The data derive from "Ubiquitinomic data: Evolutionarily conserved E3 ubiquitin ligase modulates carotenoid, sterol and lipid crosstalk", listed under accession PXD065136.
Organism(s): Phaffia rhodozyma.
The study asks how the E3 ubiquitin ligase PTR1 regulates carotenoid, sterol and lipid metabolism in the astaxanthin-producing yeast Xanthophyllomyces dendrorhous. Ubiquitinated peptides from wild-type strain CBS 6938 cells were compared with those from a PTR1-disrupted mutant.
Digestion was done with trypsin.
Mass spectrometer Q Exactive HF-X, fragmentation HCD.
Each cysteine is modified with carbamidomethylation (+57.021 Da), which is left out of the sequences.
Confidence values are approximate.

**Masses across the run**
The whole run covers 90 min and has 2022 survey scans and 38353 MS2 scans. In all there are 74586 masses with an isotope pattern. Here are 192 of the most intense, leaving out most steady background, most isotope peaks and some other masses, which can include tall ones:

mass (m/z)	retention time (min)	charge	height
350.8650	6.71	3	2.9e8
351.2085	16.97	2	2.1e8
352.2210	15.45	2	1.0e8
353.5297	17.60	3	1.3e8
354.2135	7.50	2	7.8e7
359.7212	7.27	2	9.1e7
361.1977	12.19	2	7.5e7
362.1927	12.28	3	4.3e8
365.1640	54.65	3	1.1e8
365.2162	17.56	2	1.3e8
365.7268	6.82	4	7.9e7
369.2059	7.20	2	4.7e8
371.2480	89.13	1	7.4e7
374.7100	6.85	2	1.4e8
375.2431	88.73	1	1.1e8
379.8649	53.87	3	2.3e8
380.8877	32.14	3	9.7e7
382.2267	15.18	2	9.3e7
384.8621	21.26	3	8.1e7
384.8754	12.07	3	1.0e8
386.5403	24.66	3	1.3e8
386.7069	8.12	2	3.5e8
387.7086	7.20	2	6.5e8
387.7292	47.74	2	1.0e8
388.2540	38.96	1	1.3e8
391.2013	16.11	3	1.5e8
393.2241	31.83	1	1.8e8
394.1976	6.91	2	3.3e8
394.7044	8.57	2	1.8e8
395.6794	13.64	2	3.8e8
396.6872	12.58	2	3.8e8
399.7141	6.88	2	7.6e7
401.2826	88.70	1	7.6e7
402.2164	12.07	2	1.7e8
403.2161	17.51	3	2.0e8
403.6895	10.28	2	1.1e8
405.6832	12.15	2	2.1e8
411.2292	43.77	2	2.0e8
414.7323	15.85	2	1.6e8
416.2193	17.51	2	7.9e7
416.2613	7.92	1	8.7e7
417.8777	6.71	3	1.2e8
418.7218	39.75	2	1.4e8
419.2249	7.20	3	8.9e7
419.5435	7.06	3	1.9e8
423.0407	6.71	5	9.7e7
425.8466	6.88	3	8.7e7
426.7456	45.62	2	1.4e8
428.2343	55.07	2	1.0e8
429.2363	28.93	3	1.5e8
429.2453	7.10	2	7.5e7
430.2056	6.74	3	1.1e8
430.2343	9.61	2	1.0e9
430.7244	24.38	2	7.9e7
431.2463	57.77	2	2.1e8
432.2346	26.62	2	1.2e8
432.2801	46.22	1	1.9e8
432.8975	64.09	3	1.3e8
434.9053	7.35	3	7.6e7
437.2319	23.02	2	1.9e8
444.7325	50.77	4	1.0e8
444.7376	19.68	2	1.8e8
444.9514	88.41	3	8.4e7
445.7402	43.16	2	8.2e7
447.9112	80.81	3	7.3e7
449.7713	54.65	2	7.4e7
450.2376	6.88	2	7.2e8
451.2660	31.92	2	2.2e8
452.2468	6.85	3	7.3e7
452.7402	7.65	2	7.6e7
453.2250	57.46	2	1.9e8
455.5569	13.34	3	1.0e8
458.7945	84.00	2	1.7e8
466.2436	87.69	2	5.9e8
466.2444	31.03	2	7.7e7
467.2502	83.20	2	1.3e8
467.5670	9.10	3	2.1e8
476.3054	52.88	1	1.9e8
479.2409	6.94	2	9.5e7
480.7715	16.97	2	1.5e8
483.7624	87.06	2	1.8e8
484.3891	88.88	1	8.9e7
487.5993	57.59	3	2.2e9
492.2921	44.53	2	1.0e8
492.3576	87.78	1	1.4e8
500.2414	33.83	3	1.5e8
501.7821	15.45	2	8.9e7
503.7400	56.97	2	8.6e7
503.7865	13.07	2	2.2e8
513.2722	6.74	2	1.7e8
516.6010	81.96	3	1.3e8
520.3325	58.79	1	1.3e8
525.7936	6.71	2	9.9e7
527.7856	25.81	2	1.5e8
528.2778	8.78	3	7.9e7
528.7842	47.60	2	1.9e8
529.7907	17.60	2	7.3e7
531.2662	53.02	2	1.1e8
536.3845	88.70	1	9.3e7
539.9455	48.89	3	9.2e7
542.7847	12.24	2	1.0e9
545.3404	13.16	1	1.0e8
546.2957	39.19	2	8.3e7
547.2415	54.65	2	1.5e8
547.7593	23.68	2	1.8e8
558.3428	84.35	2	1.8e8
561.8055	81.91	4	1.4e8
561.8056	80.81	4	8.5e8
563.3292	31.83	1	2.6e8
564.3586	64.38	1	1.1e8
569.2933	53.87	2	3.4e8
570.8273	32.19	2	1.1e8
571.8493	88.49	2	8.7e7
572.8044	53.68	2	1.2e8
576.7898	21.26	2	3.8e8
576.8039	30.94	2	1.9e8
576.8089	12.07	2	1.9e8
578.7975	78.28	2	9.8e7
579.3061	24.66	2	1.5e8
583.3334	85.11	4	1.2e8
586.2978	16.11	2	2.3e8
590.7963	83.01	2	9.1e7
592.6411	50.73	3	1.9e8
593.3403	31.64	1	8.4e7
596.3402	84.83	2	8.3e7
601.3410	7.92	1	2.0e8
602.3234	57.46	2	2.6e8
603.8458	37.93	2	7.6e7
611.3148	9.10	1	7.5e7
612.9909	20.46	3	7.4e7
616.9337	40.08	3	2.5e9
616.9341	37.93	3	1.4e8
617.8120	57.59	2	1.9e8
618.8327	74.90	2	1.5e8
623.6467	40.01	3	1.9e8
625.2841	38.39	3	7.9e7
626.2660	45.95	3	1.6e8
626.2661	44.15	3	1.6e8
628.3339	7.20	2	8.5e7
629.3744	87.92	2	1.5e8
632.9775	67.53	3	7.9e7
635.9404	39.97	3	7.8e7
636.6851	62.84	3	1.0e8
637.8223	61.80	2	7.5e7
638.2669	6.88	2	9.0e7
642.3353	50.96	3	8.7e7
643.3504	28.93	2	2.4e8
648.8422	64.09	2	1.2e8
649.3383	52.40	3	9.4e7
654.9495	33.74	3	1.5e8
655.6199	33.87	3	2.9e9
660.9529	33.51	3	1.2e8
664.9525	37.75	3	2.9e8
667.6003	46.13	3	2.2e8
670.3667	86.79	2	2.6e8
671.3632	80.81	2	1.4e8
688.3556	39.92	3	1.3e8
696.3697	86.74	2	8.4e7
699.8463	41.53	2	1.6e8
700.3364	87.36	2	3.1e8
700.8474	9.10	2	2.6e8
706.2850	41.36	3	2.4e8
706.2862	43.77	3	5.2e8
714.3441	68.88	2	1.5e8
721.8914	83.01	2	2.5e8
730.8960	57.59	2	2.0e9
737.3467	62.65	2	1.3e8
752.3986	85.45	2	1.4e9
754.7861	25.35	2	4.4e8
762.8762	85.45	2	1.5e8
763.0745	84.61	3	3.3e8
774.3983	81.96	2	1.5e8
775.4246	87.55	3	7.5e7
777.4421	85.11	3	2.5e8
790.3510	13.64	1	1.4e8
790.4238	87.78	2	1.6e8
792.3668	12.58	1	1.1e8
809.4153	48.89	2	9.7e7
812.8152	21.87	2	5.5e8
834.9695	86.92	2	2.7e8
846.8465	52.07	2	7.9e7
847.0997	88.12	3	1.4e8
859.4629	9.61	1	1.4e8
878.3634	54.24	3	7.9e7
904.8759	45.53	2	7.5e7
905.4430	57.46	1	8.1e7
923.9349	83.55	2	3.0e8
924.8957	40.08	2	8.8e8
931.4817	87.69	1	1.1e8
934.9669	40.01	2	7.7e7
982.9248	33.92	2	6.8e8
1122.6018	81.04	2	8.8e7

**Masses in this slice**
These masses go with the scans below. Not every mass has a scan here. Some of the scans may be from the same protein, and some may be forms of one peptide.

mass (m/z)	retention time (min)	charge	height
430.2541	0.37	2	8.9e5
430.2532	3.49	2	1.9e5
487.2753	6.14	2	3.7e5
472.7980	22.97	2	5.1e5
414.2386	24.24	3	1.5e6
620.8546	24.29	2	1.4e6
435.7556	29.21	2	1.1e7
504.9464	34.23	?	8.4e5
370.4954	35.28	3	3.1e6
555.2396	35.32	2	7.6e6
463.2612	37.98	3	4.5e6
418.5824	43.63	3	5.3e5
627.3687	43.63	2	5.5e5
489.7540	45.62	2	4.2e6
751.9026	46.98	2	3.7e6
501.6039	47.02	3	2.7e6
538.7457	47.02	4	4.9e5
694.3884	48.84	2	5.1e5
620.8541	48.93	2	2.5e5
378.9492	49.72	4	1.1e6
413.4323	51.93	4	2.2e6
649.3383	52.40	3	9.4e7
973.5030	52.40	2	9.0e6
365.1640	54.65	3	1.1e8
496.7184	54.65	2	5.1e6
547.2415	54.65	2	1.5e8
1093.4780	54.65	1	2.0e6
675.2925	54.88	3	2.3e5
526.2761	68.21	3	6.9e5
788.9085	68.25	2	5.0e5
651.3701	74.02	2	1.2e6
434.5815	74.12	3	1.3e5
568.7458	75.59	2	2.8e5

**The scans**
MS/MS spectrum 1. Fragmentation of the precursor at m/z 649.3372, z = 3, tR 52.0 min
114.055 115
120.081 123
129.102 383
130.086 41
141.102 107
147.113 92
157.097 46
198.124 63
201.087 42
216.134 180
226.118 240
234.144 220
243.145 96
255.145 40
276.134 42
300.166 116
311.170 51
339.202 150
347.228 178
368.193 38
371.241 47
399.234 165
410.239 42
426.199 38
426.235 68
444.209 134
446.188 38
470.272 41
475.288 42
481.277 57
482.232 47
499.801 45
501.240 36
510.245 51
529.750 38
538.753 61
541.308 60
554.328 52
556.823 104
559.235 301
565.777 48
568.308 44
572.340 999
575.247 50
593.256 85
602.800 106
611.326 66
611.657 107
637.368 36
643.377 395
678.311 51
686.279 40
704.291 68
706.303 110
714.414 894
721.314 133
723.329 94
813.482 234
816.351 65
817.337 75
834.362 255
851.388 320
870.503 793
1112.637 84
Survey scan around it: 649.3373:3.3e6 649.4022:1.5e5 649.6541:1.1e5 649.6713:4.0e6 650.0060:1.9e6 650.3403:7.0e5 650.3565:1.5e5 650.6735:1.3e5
Interpreted peaks:
mz,ion
147.113,y1
234.144,y2
347.228,y3
475.288,y4
572.340,y5
643.377,y6
714.414,y7
813.482,y8
870.503,y9
1112.637,y10
556.823,y10²⁺
611.657,y16³⁺
114.055,b1
201.087,b2
444.209,b4
559.235,b5
706.303,b6
834.362,b7
538.753,b8²⁺
129.102,y1-H2O
130.086,y1-NH3
216.134,y2-H2O
554.328,y5-H2O
311.170,b3-H2O
426.199,b4-H2O
816.351,b7-H2O
817.337,b7-NH3
529.750,b8-H2O²⁺
678.311,a6
157.097,internal GV
198.124,internal PQ-CO
226.118,internal PQ
276.134,internal FQ
300.166,internal K(+114.04)G
339.202,internal PQL
368.193,internal AAPQ
399.234,internal K(+114.04)GV
410.239,internal APQL
426.235,internal PQLS
446.188,internal SKDD
470.272,internal K(+114.04)GVA
120.081,imm(F)
Peptide call: (+42.01)-ASKDDFQK(+114.04)GVAAPQLSK, probability 99%
Protein: 40s ribosomal protein s20 (A0A0F7SJL9, Phaffia rhodozyma)

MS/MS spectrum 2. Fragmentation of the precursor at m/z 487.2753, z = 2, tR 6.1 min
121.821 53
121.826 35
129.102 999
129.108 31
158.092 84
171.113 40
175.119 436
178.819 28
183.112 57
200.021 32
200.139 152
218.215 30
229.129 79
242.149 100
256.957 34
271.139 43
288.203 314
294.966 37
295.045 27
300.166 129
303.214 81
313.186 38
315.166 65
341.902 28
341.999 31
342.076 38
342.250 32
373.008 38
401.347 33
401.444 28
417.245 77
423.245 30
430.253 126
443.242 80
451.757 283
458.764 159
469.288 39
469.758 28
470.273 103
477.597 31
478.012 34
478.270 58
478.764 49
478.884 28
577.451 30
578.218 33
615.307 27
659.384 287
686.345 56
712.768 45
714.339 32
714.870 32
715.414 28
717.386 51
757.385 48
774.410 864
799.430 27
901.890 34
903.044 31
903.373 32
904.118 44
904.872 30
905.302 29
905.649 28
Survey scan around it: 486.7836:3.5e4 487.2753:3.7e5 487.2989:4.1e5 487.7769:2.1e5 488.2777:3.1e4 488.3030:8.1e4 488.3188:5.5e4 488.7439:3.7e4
Interpreted peaks:
mz,ion
175.119,y1
288.203,y2
417.245,y3
659.384,y4
774.410,y5
451.757,y6²⁺
200.139,b2
315.166,b3
686.345,b5
799.430,b6
158.092,y1-NH3
757.385,y5-NH3
443.242,y6-NH3²⁺
183.112,b2-NH3
478.270,prec-H2O²⁺
478.764,prec-NH3²⁺
615.307,internal KDK(+114.04)E
Peptide call: AKDK(+114.04)ELR, probability 99%
Protein: 40s ribosomal protein s20 (A0A0F7SJL9, Phaffia rhodozyma)

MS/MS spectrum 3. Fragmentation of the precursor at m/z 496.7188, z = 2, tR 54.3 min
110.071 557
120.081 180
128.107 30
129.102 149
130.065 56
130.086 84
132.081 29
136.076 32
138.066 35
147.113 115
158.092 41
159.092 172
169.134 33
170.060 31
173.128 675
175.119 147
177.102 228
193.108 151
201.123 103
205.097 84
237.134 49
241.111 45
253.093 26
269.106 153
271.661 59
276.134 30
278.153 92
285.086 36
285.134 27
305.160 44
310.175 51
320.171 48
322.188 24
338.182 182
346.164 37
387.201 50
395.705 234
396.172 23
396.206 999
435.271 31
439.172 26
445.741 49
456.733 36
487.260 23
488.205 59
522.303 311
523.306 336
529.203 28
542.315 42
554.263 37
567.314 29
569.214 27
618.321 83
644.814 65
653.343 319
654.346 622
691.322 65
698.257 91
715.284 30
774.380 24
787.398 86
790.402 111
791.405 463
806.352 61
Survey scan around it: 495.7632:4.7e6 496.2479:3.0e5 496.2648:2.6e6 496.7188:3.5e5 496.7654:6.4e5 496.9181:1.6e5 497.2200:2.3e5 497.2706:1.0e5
Interpreted peaks:
mz,ion
147.113,y1
278.153,y2
554.263,y4
691.322,y5
346.164,y5²⁺
806.352,y6
439.172,b3
715.284,b5
129.102,y1-H2O
130.086,y1-NH3
488.205,prec-NH3²⁺
110.071,imm(H)
120.081,imm(F)
159.092,imm(W)
Peptide call: WDHFEMK, probability 80%
Protein: 40s ribosomal protein s20 (A0A0F7SJL9, Phaffia rhodozyma), if the peptide is right

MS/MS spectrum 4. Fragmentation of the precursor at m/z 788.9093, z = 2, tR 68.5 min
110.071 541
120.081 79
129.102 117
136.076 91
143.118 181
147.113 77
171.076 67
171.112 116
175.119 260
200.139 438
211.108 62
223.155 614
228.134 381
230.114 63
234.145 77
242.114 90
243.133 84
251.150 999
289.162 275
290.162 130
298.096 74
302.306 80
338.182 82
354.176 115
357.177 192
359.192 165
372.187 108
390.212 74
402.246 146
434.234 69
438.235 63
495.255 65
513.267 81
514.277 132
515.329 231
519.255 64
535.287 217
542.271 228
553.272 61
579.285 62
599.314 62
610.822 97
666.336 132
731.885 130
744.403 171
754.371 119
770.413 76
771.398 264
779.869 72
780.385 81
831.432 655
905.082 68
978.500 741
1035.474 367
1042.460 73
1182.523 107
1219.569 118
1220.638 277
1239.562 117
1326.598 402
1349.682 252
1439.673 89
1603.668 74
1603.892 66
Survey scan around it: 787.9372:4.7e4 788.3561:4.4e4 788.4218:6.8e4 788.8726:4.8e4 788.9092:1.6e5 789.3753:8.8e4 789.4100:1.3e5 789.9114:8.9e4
Interpreted peaks:
mz,ion
175.119,y1
289.162,y2
402.246,y3
515.329,y4
744.403,y6
831.432,y7
978.500,y8
1220.638,y9
610.822,y9²⁺
1349.682,y10
731.885,y11²⁺
228.134,b2
357.177,b3
599.314,b4
666.336,y10-H2O²⁺
211.108,b2-NH3
579.285,b9-H2O²⁺
200.139,a2
243.133,internal LE
354.176,internal EK(+114.04)-H2O
372.187,internal EK(+114.04)
390.212,internal K(+114.04)F
519.255,internal EK(+114.04)F
120.081,imm(F)
Peptide call: NLEK(+114.04)FSNDLINR, probability 99%
Protein: 40s ribosomal protein s20 (A0A0F7SJL9, Phaffia rhodozyma)

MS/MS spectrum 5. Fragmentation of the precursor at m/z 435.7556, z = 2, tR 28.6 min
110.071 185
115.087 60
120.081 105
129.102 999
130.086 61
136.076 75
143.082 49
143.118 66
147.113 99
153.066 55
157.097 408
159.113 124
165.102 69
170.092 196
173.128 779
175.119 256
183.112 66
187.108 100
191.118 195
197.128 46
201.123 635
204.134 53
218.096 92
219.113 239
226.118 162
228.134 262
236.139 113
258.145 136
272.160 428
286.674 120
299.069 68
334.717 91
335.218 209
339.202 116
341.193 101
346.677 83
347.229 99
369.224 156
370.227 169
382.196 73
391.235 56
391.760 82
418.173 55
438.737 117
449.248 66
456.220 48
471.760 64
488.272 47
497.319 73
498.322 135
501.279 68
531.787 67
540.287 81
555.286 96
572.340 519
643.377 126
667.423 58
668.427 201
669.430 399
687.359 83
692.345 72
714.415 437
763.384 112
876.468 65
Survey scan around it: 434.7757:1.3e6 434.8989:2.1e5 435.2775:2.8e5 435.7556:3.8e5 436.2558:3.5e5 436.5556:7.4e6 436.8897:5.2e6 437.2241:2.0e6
Relative to scan 1, this peptide measures about 1075.49 Da lighter. The peaks in common include scan 1's y1, y3, y5, y6 and y7.
Interpreted peaks:
mz,ion
147.113,y1
347.229,y3
572.340,y5
286.674,y5²⁺
643.377,y6
714.415,y7
157.097,b2
228.134,b3
130.086,y1-NH3
129.102,a2
339.202,internal PQL
Peptide call: GVAAPQLSK, probability 99%
Protein: 40s ribosomal protein s20 (A0A0F7SJL9, Phaffia rhodozyma)
Likely also present: SIGIKPPR (2+, m/z 434.27): y1 175.119, b2 201.123, b3 258.145, y3 369.224, y4 497.319, y6 667.423

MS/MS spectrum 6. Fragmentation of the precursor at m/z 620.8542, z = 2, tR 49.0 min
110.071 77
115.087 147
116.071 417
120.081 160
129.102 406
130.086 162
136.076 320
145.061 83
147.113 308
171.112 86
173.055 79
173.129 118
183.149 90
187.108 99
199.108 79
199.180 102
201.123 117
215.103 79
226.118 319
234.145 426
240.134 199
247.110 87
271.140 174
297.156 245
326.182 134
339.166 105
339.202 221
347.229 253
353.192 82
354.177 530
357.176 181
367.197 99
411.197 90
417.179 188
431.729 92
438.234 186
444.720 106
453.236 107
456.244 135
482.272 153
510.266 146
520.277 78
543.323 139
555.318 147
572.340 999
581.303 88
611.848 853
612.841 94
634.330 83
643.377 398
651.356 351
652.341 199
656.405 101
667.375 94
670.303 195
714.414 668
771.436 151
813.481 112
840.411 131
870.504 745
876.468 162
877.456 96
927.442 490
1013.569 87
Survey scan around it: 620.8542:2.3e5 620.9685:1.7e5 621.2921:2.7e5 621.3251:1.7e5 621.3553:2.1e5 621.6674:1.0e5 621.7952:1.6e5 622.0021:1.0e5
Compared with scan 5, this peptide measures about 370.20 Da heavier. Recurring here: that scan's y1, y3, y5, y6 and y7.
Interpreted peaks:
mz,ion
147.113,y1
234.145,y2
347.229,y3
572.340,y5
643.377,y6
714.414,y7
813.481,y8
870.504,y9
129.102,y1-H2O
130.086,y1-NH3
555.318,y5-NH3
353.192,b2-H2O
354.177,b2-NH3
411.197,b3-NH3
510.266,b4-NH3
581.303,b5-NH3
651.356,b6-H2O
652.341,b6-NH3
326.182,b6-H2O²⁺
876.468,b8-H2O
877.456,b8-NH3
611.848,prec-H2O²⁺
171.112,internal VA
173.129,internal LS-CO
201.123,internal LS
226.118,internal PQ
240.134,internal AAP
297.156,internal APQ
339.202,internal PQL
Peptide call: QK(+114.04)GVAAPQLSK, probability 99%
Protein: 40s ribosomal protein s20 (A0A0F7SJL9, Phaffia rhodozyma)

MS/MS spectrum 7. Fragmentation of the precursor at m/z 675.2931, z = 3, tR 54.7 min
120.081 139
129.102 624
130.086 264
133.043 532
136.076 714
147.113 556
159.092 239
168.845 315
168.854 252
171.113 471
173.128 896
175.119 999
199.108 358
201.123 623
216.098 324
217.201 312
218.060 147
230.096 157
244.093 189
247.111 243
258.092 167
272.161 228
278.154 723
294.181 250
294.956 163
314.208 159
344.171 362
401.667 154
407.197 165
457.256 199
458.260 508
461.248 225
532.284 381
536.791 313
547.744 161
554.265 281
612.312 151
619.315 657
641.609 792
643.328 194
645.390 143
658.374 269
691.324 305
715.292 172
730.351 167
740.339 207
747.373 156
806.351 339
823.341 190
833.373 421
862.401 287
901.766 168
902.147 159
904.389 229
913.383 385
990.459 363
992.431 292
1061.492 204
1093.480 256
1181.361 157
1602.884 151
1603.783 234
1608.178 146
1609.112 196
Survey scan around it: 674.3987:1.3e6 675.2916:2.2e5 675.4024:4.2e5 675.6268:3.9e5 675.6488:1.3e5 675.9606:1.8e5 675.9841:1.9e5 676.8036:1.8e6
Interpreted peaks:
mz,ion
147.113,y1
278.154,y2
407.197,y3
554.265,y4
691.324,y5
806.351,y6
992.431,y7
1093.480,y8
740.339,y11²⁺
833.373,y13²⁺
913.383,y14²⁺
641.609,y15³⁺
199.108,b2
129.102,y1-H2O
130.086,y1-NH3
904.389,y14-H2O²⁺
171.113,a2
244.093,internal GEG
120.081,imm(F)
133.043,imm(C(cam))
159.092,imm(W)
Peptide call: TPCGEGSK(+114.04)TWDHFEMK, probability 99%
Protein: 40s ribosomal protein s20 (A0A0F7SJL9, Phaffia rhodozyma)

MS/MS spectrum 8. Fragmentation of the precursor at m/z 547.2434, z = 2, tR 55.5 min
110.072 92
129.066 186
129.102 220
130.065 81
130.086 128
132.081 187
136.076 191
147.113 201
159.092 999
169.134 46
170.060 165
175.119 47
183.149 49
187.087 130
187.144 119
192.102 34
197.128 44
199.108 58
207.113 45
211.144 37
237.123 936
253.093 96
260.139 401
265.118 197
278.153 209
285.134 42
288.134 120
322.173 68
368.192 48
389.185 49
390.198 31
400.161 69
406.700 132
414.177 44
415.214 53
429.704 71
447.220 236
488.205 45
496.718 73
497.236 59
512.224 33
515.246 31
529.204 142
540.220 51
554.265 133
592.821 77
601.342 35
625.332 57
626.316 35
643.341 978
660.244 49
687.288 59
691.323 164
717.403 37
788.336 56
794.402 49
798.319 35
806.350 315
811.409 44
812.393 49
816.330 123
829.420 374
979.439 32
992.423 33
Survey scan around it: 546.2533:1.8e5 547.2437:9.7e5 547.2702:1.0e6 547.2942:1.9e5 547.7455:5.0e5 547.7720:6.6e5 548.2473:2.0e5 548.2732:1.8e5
Against scan 7, this peptide measures about 930.39 Da lighter. The peaks in common include scan 7's y1, y2, y4, y5, y6 and y7.
Interpreted peaks:
mz,ion
147.113,y1
278.153,y2
554.265,y4
691.323,y5
806.350,y6
992.423,y7
496.718,y7²⁺
288.134,b2
540.220,b4
687.288,b5
816.330,b6
129.102,y1-H2O
130.086,y1-NH3
389.185,y3-H2O
788.336,y6-H2O
488.205,y7-NH3²⁺
798.319,b6-H2O
260.139,a2
512.224,a4
400.161,internal DHF
414.177,internal HFE
529.204,internal DHFE
110.072,imm(H)
159.092,imm(W)
Peptide call: TWDHFEMK, probability 99%
Protein: 40s ribosomal protein s20 (A0A0F7SJL9, Phaffia rhodozyma)
Likely also present: TYWPVGNEK (2+, m/z 547.27): b2 265.118, y3 390.198, y4 447.220, y6 643.341, y7 829.420

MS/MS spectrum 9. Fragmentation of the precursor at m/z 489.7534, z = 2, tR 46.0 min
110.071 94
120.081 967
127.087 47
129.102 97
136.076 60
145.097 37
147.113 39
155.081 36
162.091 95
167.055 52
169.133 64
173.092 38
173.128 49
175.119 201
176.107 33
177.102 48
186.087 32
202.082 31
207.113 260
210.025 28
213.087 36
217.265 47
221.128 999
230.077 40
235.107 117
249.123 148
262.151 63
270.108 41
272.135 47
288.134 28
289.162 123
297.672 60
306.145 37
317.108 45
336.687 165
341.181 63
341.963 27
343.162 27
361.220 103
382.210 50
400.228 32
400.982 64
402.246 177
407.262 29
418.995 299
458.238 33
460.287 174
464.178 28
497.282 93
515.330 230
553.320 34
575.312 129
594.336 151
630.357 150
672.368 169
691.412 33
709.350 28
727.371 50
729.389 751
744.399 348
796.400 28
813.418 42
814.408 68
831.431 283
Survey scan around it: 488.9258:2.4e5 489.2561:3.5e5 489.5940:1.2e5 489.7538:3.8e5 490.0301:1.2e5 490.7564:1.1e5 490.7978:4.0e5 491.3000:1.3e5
Compared with scan 4, this peptide measures about 598.31 Da lighter. Shared peaks include scan 4's y1, y2, y3, y4, y6 and y7.
Interpreted peaks:
mz,ion
175.119,y1
289.162,y2
402.246,y3
515.330,y4
630.357,y5
744.399,y6
831.431,y7
235.107,b2
464.178,b4
272.135,y2-NH3
727.371,y6-NH3
813.418,y7-H2O
814.408,y7-NH3
207.113,a2
317.108,internal SND
343.162,internal NDL
120.081,imm(F)
Peptide call: FSNDLINR, probability 99%
Protein: 40s ribosomal protein s20 (A0A0F7SJL9, Phaffia rhodozyma)

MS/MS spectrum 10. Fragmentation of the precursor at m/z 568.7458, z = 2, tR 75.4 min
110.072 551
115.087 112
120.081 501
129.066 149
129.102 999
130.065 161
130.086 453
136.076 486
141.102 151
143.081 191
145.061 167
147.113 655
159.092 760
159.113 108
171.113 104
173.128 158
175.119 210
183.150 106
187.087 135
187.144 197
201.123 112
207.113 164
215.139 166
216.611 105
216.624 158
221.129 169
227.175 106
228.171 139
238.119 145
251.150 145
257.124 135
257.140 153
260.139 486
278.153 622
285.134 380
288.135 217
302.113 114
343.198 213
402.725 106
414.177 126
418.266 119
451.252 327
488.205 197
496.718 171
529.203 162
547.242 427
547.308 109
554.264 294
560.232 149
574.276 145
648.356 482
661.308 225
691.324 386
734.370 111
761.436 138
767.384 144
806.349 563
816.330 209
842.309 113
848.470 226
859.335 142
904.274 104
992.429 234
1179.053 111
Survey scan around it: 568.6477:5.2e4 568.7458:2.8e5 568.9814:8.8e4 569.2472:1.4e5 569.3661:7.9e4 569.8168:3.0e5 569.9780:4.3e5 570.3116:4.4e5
Compared with scan 8, this peptide measures about 43.00 Da heavier. Recurring here: scan 8's y1, y2, y4, y5, y6, y7 and y7²⁺. Shifted by that mass: scan 8's b6 to 859.335.
Interpreted peaks:
mz,ion
147.113,y1
278.153,y2
554.264,y4
691.324,y5
806.349,y6
992.429,y7
496.718,y7²⁺
145.061,b1
859.335,b6
129.102,y1-H2O
130.086,y1-NH3
488.205,y7-NH3²⁺
560.232,prec-NH3²⁺
414.177,internal HFE
529.203,internal DHFE
110.072,imm(H)
120.081,imm(F)
159.092,imm(W)
Peptide call: (+43.01)-TWDHFEMK, probability 90%
Protein: 40s ribosomal protein s20 (A0A0F7SJL9, Phaffia rhodozyma)

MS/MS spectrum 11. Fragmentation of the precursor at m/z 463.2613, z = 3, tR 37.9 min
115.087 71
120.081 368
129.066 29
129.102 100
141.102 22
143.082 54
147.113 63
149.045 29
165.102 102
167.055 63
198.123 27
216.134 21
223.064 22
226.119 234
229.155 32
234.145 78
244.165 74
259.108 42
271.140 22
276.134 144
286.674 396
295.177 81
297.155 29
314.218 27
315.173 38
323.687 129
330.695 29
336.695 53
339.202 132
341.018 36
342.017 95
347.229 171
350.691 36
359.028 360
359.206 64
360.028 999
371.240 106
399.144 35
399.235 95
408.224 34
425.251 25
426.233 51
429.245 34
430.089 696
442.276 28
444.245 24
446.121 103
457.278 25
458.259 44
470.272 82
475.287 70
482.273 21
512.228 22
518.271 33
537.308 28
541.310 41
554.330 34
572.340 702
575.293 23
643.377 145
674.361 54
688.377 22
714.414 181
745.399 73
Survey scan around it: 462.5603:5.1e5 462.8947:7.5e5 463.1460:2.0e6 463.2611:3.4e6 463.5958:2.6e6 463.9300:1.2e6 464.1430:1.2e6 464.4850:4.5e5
Relative to scan 6, this peptide measures about 147.07 Da heavier. Shared peaks include scan 6's y1, y2, y3, y5, y6 and y7.
Interpreted peaks:
mz,ion
147.113,y1
234.145,y2
347.229,y3
475.287,y4
572.340,y5
286.674,y5²⁺
643.377,y6
714.414,y7
276.134,b2
518.271,b3
575.293,b4
674.361,b5
745.399,b6
129.102,y1-H2O
216.134,y2-H2O
457.278,y4-H2O
458.259,y4-NH3
554.330,y5-H2O
259.108,b2-NH3
297.155,internal APQ
339.202,internal PQL
399.235,internal K(+114.04)GV
426.233,internal PQLS
470.272,internal K(+114.04)GVA
120.081,imm(F)
Peptide call: FQK(+114.04)GVAAPQLSK, probability 99%
Protein: 40s ribosomal protein s20 (A0A0F7SJL9, Phaffia rhodozyma)

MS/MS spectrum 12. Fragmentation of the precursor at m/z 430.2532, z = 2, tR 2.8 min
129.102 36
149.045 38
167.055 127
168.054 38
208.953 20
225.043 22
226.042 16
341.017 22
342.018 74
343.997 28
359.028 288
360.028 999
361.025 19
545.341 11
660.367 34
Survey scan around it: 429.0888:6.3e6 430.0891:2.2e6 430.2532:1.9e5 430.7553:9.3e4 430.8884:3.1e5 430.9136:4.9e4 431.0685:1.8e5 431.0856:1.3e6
Interpreted peaks:
mz,ion
545.341,y4
660.367,y5
Peptide call: AKDKELR, probability 90%
Protein: 40s ribosomal protein s20 (A0A0F7SJL9, Phaffia rhodozyma)

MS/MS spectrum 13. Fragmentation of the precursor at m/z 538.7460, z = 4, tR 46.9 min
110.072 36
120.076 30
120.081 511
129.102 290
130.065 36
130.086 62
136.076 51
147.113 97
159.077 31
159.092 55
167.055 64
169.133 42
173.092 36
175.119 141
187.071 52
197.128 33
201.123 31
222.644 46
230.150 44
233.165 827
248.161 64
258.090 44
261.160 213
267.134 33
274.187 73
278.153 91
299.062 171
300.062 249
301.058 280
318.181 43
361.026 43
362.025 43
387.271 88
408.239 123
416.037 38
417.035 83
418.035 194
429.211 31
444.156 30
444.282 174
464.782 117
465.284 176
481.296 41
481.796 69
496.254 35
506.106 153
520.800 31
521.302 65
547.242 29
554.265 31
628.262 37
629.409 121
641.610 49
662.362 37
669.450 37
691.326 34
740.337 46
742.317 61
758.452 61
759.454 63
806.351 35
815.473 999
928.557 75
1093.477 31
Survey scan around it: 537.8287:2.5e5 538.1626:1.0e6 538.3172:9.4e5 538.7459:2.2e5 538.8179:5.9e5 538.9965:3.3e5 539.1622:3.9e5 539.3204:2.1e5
Relative to scan 7, this peptide measures about 128.10 Da heavier. Shared peaks include that scan's y1, y2, y4, y5, y6, y8, y11²⁺ and y15³⁺.
Interpreted peaks:
mz,ion
147.113,y1
278.153,y2
554.265,y4
691.326,y5
806.351,y6
1093.477,y8
547.242,y8²⁺
740.337,y11²⁺
641.610,y15³⁺
230.150,b2
129.102,y1-H2O
130.086,y1-NH3
110.072,imm(H)
120.081,imm(F)
159.092,imm(W)
Peptide call: KTPCGEGSK(+114.04)TWDHFEMK, probability 90%; else K(+114.04)TPCGEGSKTWDHFEMK, probability 5%
Same sequence; the site is what is uncertain.
Protein: 40s ribosomal protein s20 (A0A0F7SJL9, Phaffia rhodozyma)

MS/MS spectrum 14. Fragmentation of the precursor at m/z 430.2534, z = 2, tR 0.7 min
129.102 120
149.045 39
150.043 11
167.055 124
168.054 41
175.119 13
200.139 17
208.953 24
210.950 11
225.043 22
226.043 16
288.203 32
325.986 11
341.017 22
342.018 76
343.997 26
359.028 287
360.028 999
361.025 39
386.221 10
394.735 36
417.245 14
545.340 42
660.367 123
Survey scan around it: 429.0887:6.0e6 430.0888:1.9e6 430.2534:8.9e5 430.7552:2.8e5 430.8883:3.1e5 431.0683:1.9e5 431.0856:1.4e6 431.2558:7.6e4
Compared with scan 2, this peptide measures about 114.04 Da lighter. Shared peaks include scan 2's b2, y1, y2 and y3. Shifted by that mass, divided by the ion's charge: that scan's y4 to 545.340, y5 to 660.367, y6²⁺ to 394.735.
Interpreted peaks:
mz,ion
175.119,y1
288.203,y2
417.245,y3
545.340,y4
660.367,y5
394.735,y6²⁺
200.139,b2
386.221,y6-NH3²⁺
Peptide call: AKDKELR, probability 90%
Protein: 40s ribosomal protein s20 (A0A0F7SJL9, Phaffia rhodozyma)

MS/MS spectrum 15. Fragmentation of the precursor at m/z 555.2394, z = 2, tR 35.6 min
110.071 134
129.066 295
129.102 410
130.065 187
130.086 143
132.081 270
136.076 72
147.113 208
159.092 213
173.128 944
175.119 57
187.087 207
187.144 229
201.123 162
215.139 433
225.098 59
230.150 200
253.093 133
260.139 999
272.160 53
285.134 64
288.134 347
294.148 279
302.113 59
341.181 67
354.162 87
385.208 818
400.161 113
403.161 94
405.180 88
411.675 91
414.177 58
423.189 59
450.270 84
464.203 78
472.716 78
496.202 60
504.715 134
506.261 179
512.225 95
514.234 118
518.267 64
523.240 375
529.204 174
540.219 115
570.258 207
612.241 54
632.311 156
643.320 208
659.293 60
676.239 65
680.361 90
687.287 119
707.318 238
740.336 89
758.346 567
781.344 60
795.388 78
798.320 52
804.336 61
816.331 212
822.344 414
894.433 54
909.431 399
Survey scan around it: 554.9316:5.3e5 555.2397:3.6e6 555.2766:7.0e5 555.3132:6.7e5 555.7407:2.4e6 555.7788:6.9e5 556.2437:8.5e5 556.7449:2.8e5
Against scan 8, this peptide measures about 15.99 Da heavier. The peaks in common include scan 8's b2, b4, b5, b6 and y1. Moved by the same mass, divided by the ion's charge: that scan's y2 to 294.148, y4 to 570.258, y5 to 707.318, y6 to 822.344, y7²⁺ to 504.715.
Interpreted peaks:
mz,ion
147.113,y1
294.148,y2
423.189,y3
570.258,y4
707.318,y5
354.162,y5²⁺
822.344,y6
411.675,y6²⁺
504.715,y7²⁺
288.134,b2
403.161,b3
540.219,b4
687.287,b5
816.331,b6
129.102,y1-H2O
130.086,y1-NH3
230.150,y2-CH4SO
405.180,y3-H2O
506.261,y4-CH4SO
643.320,y5-CH4SO
758.346,y6-CH4SO
804.336,y6-H2O
472.716,y7-CH4SO²⁺
496.202,y7-NH3²⁺
798.320,b6-H2O
260.139,a2
512.225,a4
659.293,a5
523.240,prec-CH4SO²⁺
400.161,internal DHF
414.177,internal HFE
529.204,internal DHFE
110.071,imm(H)
159.092,imm(W)
Peptide call: TWDHFEM(+15.99)K, probability 99%
Protein: 40s ribosomal protein s20 (A0A0F7SJL9, Phaffia rhodozyma)

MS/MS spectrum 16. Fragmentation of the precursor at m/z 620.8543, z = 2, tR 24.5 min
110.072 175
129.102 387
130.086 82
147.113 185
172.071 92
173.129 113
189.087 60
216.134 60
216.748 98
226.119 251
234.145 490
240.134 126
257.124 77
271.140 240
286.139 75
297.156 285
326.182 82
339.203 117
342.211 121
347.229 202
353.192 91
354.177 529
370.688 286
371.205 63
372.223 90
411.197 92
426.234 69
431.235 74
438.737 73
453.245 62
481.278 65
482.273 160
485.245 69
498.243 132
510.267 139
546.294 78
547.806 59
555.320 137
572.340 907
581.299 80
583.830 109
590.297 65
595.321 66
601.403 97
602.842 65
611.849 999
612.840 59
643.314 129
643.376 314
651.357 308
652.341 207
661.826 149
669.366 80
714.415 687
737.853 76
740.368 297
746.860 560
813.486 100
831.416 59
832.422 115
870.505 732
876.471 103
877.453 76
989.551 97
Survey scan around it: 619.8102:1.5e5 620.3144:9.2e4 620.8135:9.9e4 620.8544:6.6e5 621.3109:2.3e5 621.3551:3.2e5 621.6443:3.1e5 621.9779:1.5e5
Same precursor as scan 6, but 24 min earlier. The peaks in common include scan 6's y1, y2, y3, y5, y6, y7, y8 and y9.
Interpreted peaks:
mz,ion
147.113,y1
234.145,y2
347.229,y3
572.340,y5
643.376,y6
714.415,y7
813.486,y8
870.505,y9
371.205,b2
669.366,b6
547.806,b10²⁺
129.102,y1-H2O
130.086,y1-NH3
216.134,y2-H2O
353.192,b2-H2O
354.177,b2-NH3
411.197,b3-NH3
510.267,b4-NH3
581.299,b5-NH3
651.357,b6-H2O
652.341,b6-NH3
326.182,b6-H2O²⁺
876.471,b8-H2O
877.453,b8-NH3
438.737,b8-H2O²⁺
989.551,b9-H2O
611.849,prec-H2O²⁺
226.119,internal PQ
240.134,internal AAP
297.156,internal APQ
339.203,internal PQL
426.234,internal PQLS
Peptide call: QK(+114.04)GVAAPQLSK, probability 99%
Protein: 40s ribosomal protein s20 (A0A0F7SJL9, Phaffia rhodozyma)

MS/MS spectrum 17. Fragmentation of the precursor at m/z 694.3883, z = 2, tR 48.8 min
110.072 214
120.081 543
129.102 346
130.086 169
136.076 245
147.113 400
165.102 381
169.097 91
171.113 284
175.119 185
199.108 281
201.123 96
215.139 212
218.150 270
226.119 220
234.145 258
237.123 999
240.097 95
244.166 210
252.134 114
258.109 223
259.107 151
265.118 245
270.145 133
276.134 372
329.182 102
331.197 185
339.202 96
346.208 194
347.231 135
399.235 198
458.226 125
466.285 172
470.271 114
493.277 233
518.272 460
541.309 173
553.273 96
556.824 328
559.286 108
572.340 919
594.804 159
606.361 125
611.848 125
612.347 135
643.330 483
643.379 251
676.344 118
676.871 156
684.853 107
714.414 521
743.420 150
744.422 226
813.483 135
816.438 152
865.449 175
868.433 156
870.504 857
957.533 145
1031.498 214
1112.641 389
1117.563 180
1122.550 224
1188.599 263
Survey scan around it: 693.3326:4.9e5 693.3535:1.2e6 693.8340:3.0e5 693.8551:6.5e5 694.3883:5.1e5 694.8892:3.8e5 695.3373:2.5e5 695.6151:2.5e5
Same neutral mass as scan 11, in a different charge state, but 11 min later. Shared peaks include that scan's b2, b3, y1, y2, y3, y5, y6 and y7.
Interpreted peaks:
mz,ion
147.113,y1
234.145,y2
347.231,y3
572.340,y5
643.379,y6
714.414,y7
813.483,y8
870.504,y9
1112.641,y10
556.824,y10²⁺
276.134,b2
518.272,b3
816.438,b7
129.102,y1-H2O
130.086,y1-NH3
611.848,y11-H2O²⁺
259.107,b2-NH3
329.182,internal QLS
339.202,internal PQL
399.235,internal K(+114.04)GV
470.271,internal K(+114.04)GVA
120.081,imm(F)
612.347,y11-H2O²⁺ M+1
Peptide call: FQK(+114.04)GVAAPQLSK, probability 99%
Protein: 40s ribosomal protein s20 (A0A0F7SJL9, Phaffia rhodozyma)

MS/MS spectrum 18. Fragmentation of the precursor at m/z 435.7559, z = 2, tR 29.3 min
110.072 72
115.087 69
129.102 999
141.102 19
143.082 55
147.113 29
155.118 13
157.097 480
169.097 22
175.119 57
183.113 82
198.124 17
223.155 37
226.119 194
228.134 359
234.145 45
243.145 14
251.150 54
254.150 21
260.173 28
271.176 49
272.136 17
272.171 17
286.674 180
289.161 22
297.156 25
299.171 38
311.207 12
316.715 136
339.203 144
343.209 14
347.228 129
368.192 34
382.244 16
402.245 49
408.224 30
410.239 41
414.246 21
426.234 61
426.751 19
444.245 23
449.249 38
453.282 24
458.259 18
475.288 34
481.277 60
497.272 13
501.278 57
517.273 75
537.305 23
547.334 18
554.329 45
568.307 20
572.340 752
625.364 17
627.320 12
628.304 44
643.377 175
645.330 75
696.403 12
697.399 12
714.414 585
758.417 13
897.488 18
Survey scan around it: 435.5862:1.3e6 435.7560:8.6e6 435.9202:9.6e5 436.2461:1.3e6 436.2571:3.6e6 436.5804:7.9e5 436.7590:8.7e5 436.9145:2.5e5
The same precursor as scan 5. Shared peaks include scan 5's b2, b3, y1, y3, y5, y5²⁺, y6 and y7.
Interpreted peaks:
mz,ion
147.113,y1
234.145,y2
347.228,y3
475.288,y4
572.340,y5
286.674,y5²⁺
643.377,y6
714.414,y7
157.097,b2
228.134,b3
299.171,b4
458.259,y4-NH3
554.329,y5-H2O
625.364,y6-H2O
696.403,y7-H2O
129.102,a2
271.176,a4
426.751,prec-H2O²⁺
115.087,internal AA-CO
141.102,internal AP-CO
143.082,internal AA
169.097,internal AP
198.124,internal PQ-CO
226.119,internal PQ
297.156,internal APQ
339.203,internal PQL
368.192,internal AAPQ
410.239,internal APQL
426.234,internal PQLS
Peptide call: GVAAPQLSK, probability 99%
Protein: 40s ribosomal protein s20 (A0A0F7SJL9, Phaffia rhodozyma)

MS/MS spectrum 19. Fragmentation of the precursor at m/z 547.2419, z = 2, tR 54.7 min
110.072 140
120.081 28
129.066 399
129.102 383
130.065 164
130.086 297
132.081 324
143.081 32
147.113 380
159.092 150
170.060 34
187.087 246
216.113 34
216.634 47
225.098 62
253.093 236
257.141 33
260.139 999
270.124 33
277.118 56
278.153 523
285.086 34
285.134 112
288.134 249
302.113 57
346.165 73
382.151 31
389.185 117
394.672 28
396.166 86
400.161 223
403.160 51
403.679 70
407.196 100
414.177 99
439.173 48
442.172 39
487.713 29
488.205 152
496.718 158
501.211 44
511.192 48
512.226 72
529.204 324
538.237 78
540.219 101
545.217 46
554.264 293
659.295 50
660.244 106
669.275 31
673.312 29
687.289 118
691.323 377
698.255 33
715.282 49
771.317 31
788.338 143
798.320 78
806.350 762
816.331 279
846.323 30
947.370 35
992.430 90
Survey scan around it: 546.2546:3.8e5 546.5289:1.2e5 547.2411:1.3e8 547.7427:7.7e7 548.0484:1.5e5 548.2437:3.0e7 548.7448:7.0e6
The same precursor as scan 8. Shared peaks include that scan's b6, y1, y2, y4, y5, y6, y7 and y7²⁺.
Interpreted peaks:
mz,ion
147.113,y1
278.153,y2
407.196,y3
554.264,y4
691.323,y5
346.165,y5²⁺
806.350,y6
403.679,y6²⁺
992.430,y7
496.718,y7²⁺
288.134,b2
403.160,b3
540.219,b4
687.289,b5
816.331,b6
947.370,b7
129.102,y1-H2O
130.086,y1-NH3
389.185,y3-H2O
673.312,y5-H2O
788.338,y6-H2O
394.672,y6-H2O²⁺
487.713,y7-H2O²⁺
488.205,y7-NH3²⁺
270.124,b2-H2O
669.275,b5-H2O
798.320,b6-H2O
260.139,a2
512.226,a4
659.295,a5
538.237,prec-H2O²⁺
225.098,internal DH-CO
253.093,internal DH
257.141,internal HF-CO
277.118,internal FE
285.134,internal HF
302.113,internal WD
396.166,internal HFE-H2O
400.161,internal DHF
414.177,internal HFE
439.173,internal WDH
529.204,internal DHFE
545.217,internal HFEM
110.072,imm(H)
120.081,imm(F)
159.092,imm(W)
Peptide call: TWDHFEMK, probability 99%
Protein: 40s ribosomal protein s20 (A0A0F7SJL9, Phaffia rhodozyma)

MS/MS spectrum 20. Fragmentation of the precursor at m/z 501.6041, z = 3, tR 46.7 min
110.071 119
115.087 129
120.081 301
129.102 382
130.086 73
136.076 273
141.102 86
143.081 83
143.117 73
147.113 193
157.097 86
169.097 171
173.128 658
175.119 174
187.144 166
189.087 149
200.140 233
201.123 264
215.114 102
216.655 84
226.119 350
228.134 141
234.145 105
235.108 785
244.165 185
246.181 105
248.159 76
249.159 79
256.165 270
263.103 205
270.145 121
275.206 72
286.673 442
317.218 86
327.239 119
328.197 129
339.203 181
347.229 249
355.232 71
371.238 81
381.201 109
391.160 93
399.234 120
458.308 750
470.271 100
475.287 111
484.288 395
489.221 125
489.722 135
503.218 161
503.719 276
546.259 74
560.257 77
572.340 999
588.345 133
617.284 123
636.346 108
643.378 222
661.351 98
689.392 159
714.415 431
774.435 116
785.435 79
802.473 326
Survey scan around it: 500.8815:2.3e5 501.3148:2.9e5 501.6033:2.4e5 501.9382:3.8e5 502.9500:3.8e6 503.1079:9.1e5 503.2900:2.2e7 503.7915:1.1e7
Relative to scan 11, the neutral mass is about 115.03 Da heavier. Recurring here: scan 11's y1, y2, y3, y4, y5, y5²⁺, y6 and y7. Shifted by that mass: that scan's b2 to 391.160 (b3 here).
Interpreted peaks:
mz,ion
147.113,y1
234.145,y2
347.229,y3
475.287,y4
572.340,y5
286.673,y5²⁺
643.378,y6
714.415,y7
263.103,b2
391.160,b3
129.102,y1-H2O
130.086,y1-NH3
235.108,a2
228.134,internal GVA
339.203,internal PQL
399.234,internal K(+114.04)GV
470.271,internal K(+114.04)GVA
120.081,imm(F)
Peptide call: DFQK(+114.04)GVAAPQLSK, probability 99%
Protein: 40s ribosomal protein s20 (A0A0F7SJL9, Phaffia rhodozyma)

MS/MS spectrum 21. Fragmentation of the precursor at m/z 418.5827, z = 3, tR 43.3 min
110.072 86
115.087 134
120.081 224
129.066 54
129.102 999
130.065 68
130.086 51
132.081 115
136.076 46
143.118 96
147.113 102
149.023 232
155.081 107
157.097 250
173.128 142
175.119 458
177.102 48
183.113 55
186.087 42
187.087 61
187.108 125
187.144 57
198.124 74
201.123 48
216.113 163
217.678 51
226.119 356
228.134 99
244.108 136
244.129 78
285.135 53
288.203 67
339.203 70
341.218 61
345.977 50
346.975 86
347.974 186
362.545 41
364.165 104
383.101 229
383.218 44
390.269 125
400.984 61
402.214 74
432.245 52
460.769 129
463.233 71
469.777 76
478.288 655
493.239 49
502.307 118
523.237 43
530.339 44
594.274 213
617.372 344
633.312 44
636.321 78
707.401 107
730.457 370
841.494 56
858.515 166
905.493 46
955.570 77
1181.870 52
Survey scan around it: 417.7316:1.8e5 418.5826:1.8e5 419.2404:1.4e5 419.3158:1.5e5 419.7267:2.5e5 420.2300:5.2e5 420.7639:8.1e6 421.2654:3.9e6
Relative to scan 18, the neutral mass is about 383.23 Da heavier. The peaks in common include that scan's b2 and b3. Moved by the same mass: that scan's y1 to 530.339 (y3 here), y2 to 617.372 (y4 here), y3 to 730.457 (y5 here), y4 to 858.515 (y6 here), y5 to 955.570 (y7 here).
Interpreted peaks:
mz,ion
175.119,y1
288.203,y2
530.339,y3
617.372,y4
730.457,y5
858.515,y6
955.570,y7
478.288,y7²⁺
157.097,b2
228.134,b3
841.494,y6-NH3
469.777,y7-NH3²⁺
129.102,a2
173.128,internal LS-CO
183.113,internal LS-H2O
198.124,internal PQ-CO
201.123,internal LS
226.119,internal PQ
339.203,internal PQL
Peptide call: GVAAPQLSK(+114.04)IR, probability 99%
Protein: 40s ribosomal protein s20 (A0A0F7SJL9, Phaffia rhodozyma)

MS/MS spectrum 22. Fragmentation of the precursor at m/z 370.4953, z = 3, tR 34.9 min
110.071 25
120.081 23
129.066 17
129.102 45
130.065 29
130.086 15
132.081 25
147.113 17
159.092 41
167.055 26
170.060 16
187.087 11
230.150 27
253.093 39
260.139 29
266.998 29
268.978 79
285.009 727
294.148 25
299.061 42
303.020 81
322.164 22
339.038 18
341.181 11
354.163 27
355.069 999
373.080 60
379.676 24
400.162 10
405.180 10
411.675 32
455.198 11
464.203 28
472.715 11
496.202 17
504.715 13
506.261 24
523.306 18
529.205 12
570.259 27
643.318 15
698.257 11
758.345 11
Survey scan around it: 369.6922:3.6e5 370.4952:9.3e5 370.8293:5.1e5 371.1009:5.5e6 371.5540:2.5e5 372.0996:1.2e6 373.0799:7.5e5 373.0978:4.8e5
The same neutral mass as scan 15, at another charge. The peaks in common include that scan's y1, y2, y4, y5²⁺, y6²⁺ and y7²⁺.
Interpreted peaks:
mz,ion
147.113,y1
294.148,y2
570.259,y4
354.163,y5²⁺
411.675,y6²⁺
504.715,y7²⁺
129.102,y1-H2O
130.086,y1-NH3
230.150,y2-CH4SO
405.180,y3-H2O
506.261,y4-CH4SO
643.318,y5-CH4SO
322.164,y5-CH4SO²⁺
758.345,y6-CH4SO
379.676,y6-CH4SO²⁺
472.715,y7-CH4SO²⁺
496.202,y7-NH3²⁺
260.139,a2
110.071,imm(H)
120.081,imm(F)
159.092,imm(W)
Peptide call: TWDHFEM(+15.99)K, probability 90%
Protein: 40s ribosomal protein s20 (A0A0F7SJL9, Phaffia rhodozyma)

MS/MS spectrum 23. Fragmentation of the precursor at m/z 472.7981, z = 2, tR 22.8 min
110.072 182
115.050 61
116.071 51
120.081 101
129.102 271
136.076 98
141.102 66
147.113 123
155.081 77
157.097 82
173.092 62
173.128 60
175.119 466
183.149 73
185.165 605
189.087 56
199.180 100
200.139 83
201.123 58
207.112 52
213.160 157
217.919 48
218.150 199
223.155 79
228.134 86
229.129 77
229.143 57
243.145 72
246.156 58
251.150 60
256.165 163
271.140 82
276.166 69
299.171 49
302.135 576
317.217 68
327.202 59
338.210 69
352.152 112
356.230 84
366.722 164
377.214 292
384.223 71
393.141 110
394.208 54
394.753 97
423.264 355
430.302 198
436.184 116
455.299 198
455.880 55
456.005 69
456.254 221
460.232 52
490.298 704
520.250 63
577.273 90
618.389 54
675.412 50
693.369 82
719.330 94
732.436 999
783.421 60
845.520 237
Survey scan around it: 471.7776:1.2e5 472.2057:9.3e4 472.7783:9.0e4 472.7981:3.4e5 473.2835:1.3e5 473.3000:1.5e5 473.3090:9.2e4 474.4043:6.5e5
Interpreted peaks:
mz,ion
175.119,y1
276.166,y2
377.214,y3
490.298,y4
732.436,y5
366.722,y5²⁺
845.520,y6
423.264,y6²⁺
213.160,b2
455.299,b3
185.165,a2
356.230,internal LK(+114.04)
Peptide call: VLK(+114.04)ITTR, probability 95%
Protein: 40s ribosomal protein s20 (A0A0F7SJL9, Phaffia rhodozyma)

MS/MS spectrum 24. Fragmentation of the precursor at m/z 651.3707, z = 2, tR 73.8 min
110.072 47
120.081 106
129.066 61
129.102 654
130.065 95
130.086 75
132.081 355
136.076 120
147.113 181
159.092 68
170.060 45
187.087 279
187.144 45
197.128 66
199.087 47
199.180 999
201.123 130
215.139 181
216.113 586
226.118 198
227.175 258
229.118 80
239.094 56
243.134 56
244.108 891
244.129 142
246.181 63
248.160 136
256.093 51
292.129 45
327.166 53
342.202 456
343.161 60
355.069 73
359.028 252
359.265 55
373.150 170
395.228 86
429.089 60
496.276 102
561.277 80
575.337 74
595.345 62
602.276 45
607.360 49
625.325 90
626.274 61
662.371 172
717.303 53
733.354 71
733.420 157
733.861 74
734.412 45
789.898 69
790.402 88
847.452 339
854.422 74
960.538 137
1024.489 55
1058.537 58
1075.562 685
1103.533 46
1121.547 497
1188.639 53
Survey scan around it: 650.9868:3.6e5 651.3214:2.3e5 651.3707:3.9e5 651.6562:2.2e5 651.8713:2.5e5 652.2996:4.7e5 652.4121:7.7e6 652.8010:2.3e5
Interpreted peaks:
mz,ion
147.113,y1
246.181,y2
359.265,y3
575.337,y5
662.371,y6
847.452,y8
960.538,y9
1075.562,y10
1188.639,y11
227.175,b2
342.202,b3
129.102,y1-H2O
130.086,y1-NH3
1058.537,y10-NH3
199.180,a2
343.161,internal DLN
Peptide call: LIDLNASSEIVK, probability 99%
Protein: 40s ribosomal protein s20 (A0A0F7SJL9, Phaffia rhodozyma)
Likely also present: GWEITDKPGNEEVTFTK (3+, m/z 650.99): b2 244.108, y2 248.160, b3 373.150, y3 395.228, y4 496.276, y5 595.345, y9 1024.489, y10 1121.547

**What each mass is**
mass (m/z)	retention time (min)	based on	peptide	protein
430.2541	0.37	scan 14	AKDKELR	40s ribosomal protein s20 (A0A0F7SJL9)
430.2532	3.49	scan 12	AKDKELR	40s ribosomal protein s20 (A0A0F7SJL9)
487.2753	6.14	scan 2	AKDK(+114.04)ELR	40s ribosomal protein s20 (A0A0F7SJL9)
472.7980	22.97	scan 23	VLK(+114.04)ITTR	40s ribosomal protein s20 (A0A0F7SJL9)
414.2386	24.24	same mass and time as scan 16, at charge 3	QK(+114.04)GVAAPQLSK	40s ribosomal protein s20 (A0A0F7SJL9)
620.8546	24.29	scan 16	QK(+114.04)GVAAPQLSK	40s ribosomal protein s20 (A0A0F7SJL9)
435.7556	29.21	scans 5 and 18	GVAAPQLSK	40s ribosomal protein s20 (A0A0F7SJL9)
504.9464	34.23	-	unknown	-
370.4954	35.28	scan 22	TWDHFEM(+15.99)K	40s ribosomal protein s20 (A0A0F7SJL9)
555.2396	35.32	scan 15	TWDHFEM(+15.99)K	40s ribosomal protein s20 (A0A0F7SJL9)
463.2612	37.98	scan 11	FQK(+114.04)GVAAPQLSK	40s ribosomal protein s20 (A0A0F7SJL9)
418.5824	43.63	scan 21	GVAAPQLSK(+114.04)IR	40s ribosomal protein s20 (A0A0F7SJL9)
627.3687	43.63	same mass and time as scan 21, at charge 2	GVAAPQLSK(+114.04)IR	40s ribosomal protein s20 (A0A0F7SJL9)
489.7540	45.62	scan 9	FSNDLINR	40s ribosomal protein s20 (A0A0F7SJL9)
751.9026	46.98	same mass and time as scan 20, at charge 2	DFQK(+114.04)GVAAPQLSK	40s ribosomal protein s20 (A0A0F7SJL9)
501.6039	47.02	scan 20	DFQK(+114.04)GVAAPQLSK	40s ribosomal protein s20 (A0A0F7SJL9)
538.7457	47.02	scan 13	KTPCGEGSK(+114.04)TWDHFEMK (site uncertain)	40s ribosomal protein s20 (A0A0F7SJL9)
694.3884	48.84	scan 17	FQK(+114.04)GVAAPQLSK	40s ribosomal protein s20 (A0A0F7SJL9)
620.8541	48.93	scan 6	QK(+114.04)GVAAPQLSK	40s ribosomal protein s20 (A0A0F7SJL9)
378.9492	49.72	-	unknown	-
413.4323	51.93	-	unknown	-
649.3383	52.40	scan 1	(+42.01)-ASKDDFQK(+114.04)GVAAPQLSK	40s ribosomal protein s20 (A0A0F7SJL9)
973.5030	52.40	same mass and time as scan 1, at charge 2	(+42.01)-ASKDDFQK(+114.04)GVAAPQLSK	40s ribosomal protein s20 (A0A0F7SJL9)
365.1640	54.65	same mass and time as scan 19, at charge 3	TWDHFEMK	40s ribosomal protein s20 (A0A0F7SJL9)
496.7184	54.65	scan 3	WDHFEMK (uncertain)	40s ribosomal protein s20 (A0A0F7SJL9), if the peptide is right
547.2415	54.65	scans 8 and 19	TWDHFEMK	40s ribosomal protein s20 (A0A0F7SJL9)
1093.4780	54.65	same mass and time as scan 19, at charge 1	TWDHFEMK	40s ribosomal protein s20 (A0A0F7SJL9)
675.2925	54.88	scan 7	TPCGEGSK(+114.04)TWDHFEMK	40s ribosomal protein s20 (A0A0F7SJL9)
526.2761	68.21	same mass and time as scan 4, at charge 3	NLEK(+114.04)FSNDLINR	40s ribosomal protein s20 (A0A0F7SJL9)
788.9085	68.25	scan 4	NLEK(+114.04)FSNDLINR	40s ribosomal protein s20 (A0A0F7SJL9)
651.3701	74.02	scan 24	LIDLNASSEIVK	40s ribosomal protein s20 (A0A0F7SJL9)
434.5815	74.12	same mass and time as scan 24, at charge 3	LIDLNASSEIVK	40s ribosomal protein s20 (A0A0F7SJL9)
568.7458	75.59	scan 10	(+43.01)-TWDHFEMK	40s ribosomal protein s20 (A0A0F7SJL9)

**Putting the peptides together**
- Scans 1, 2, 4, 5, 6, 7, 8, 9, 10, 11, 12, 13, 14, 15, 16, 17, 18, 19, 20, 21, 22, 23 and 24: 14 peptides of 40s ribosomal protein s20 (A0A0F7SJL9, Phaffia rhodozyma). These scans cover residues 2-20, 30-48, 59-82 and 87-98 of its 118 residues. Scan 3 may belong here too.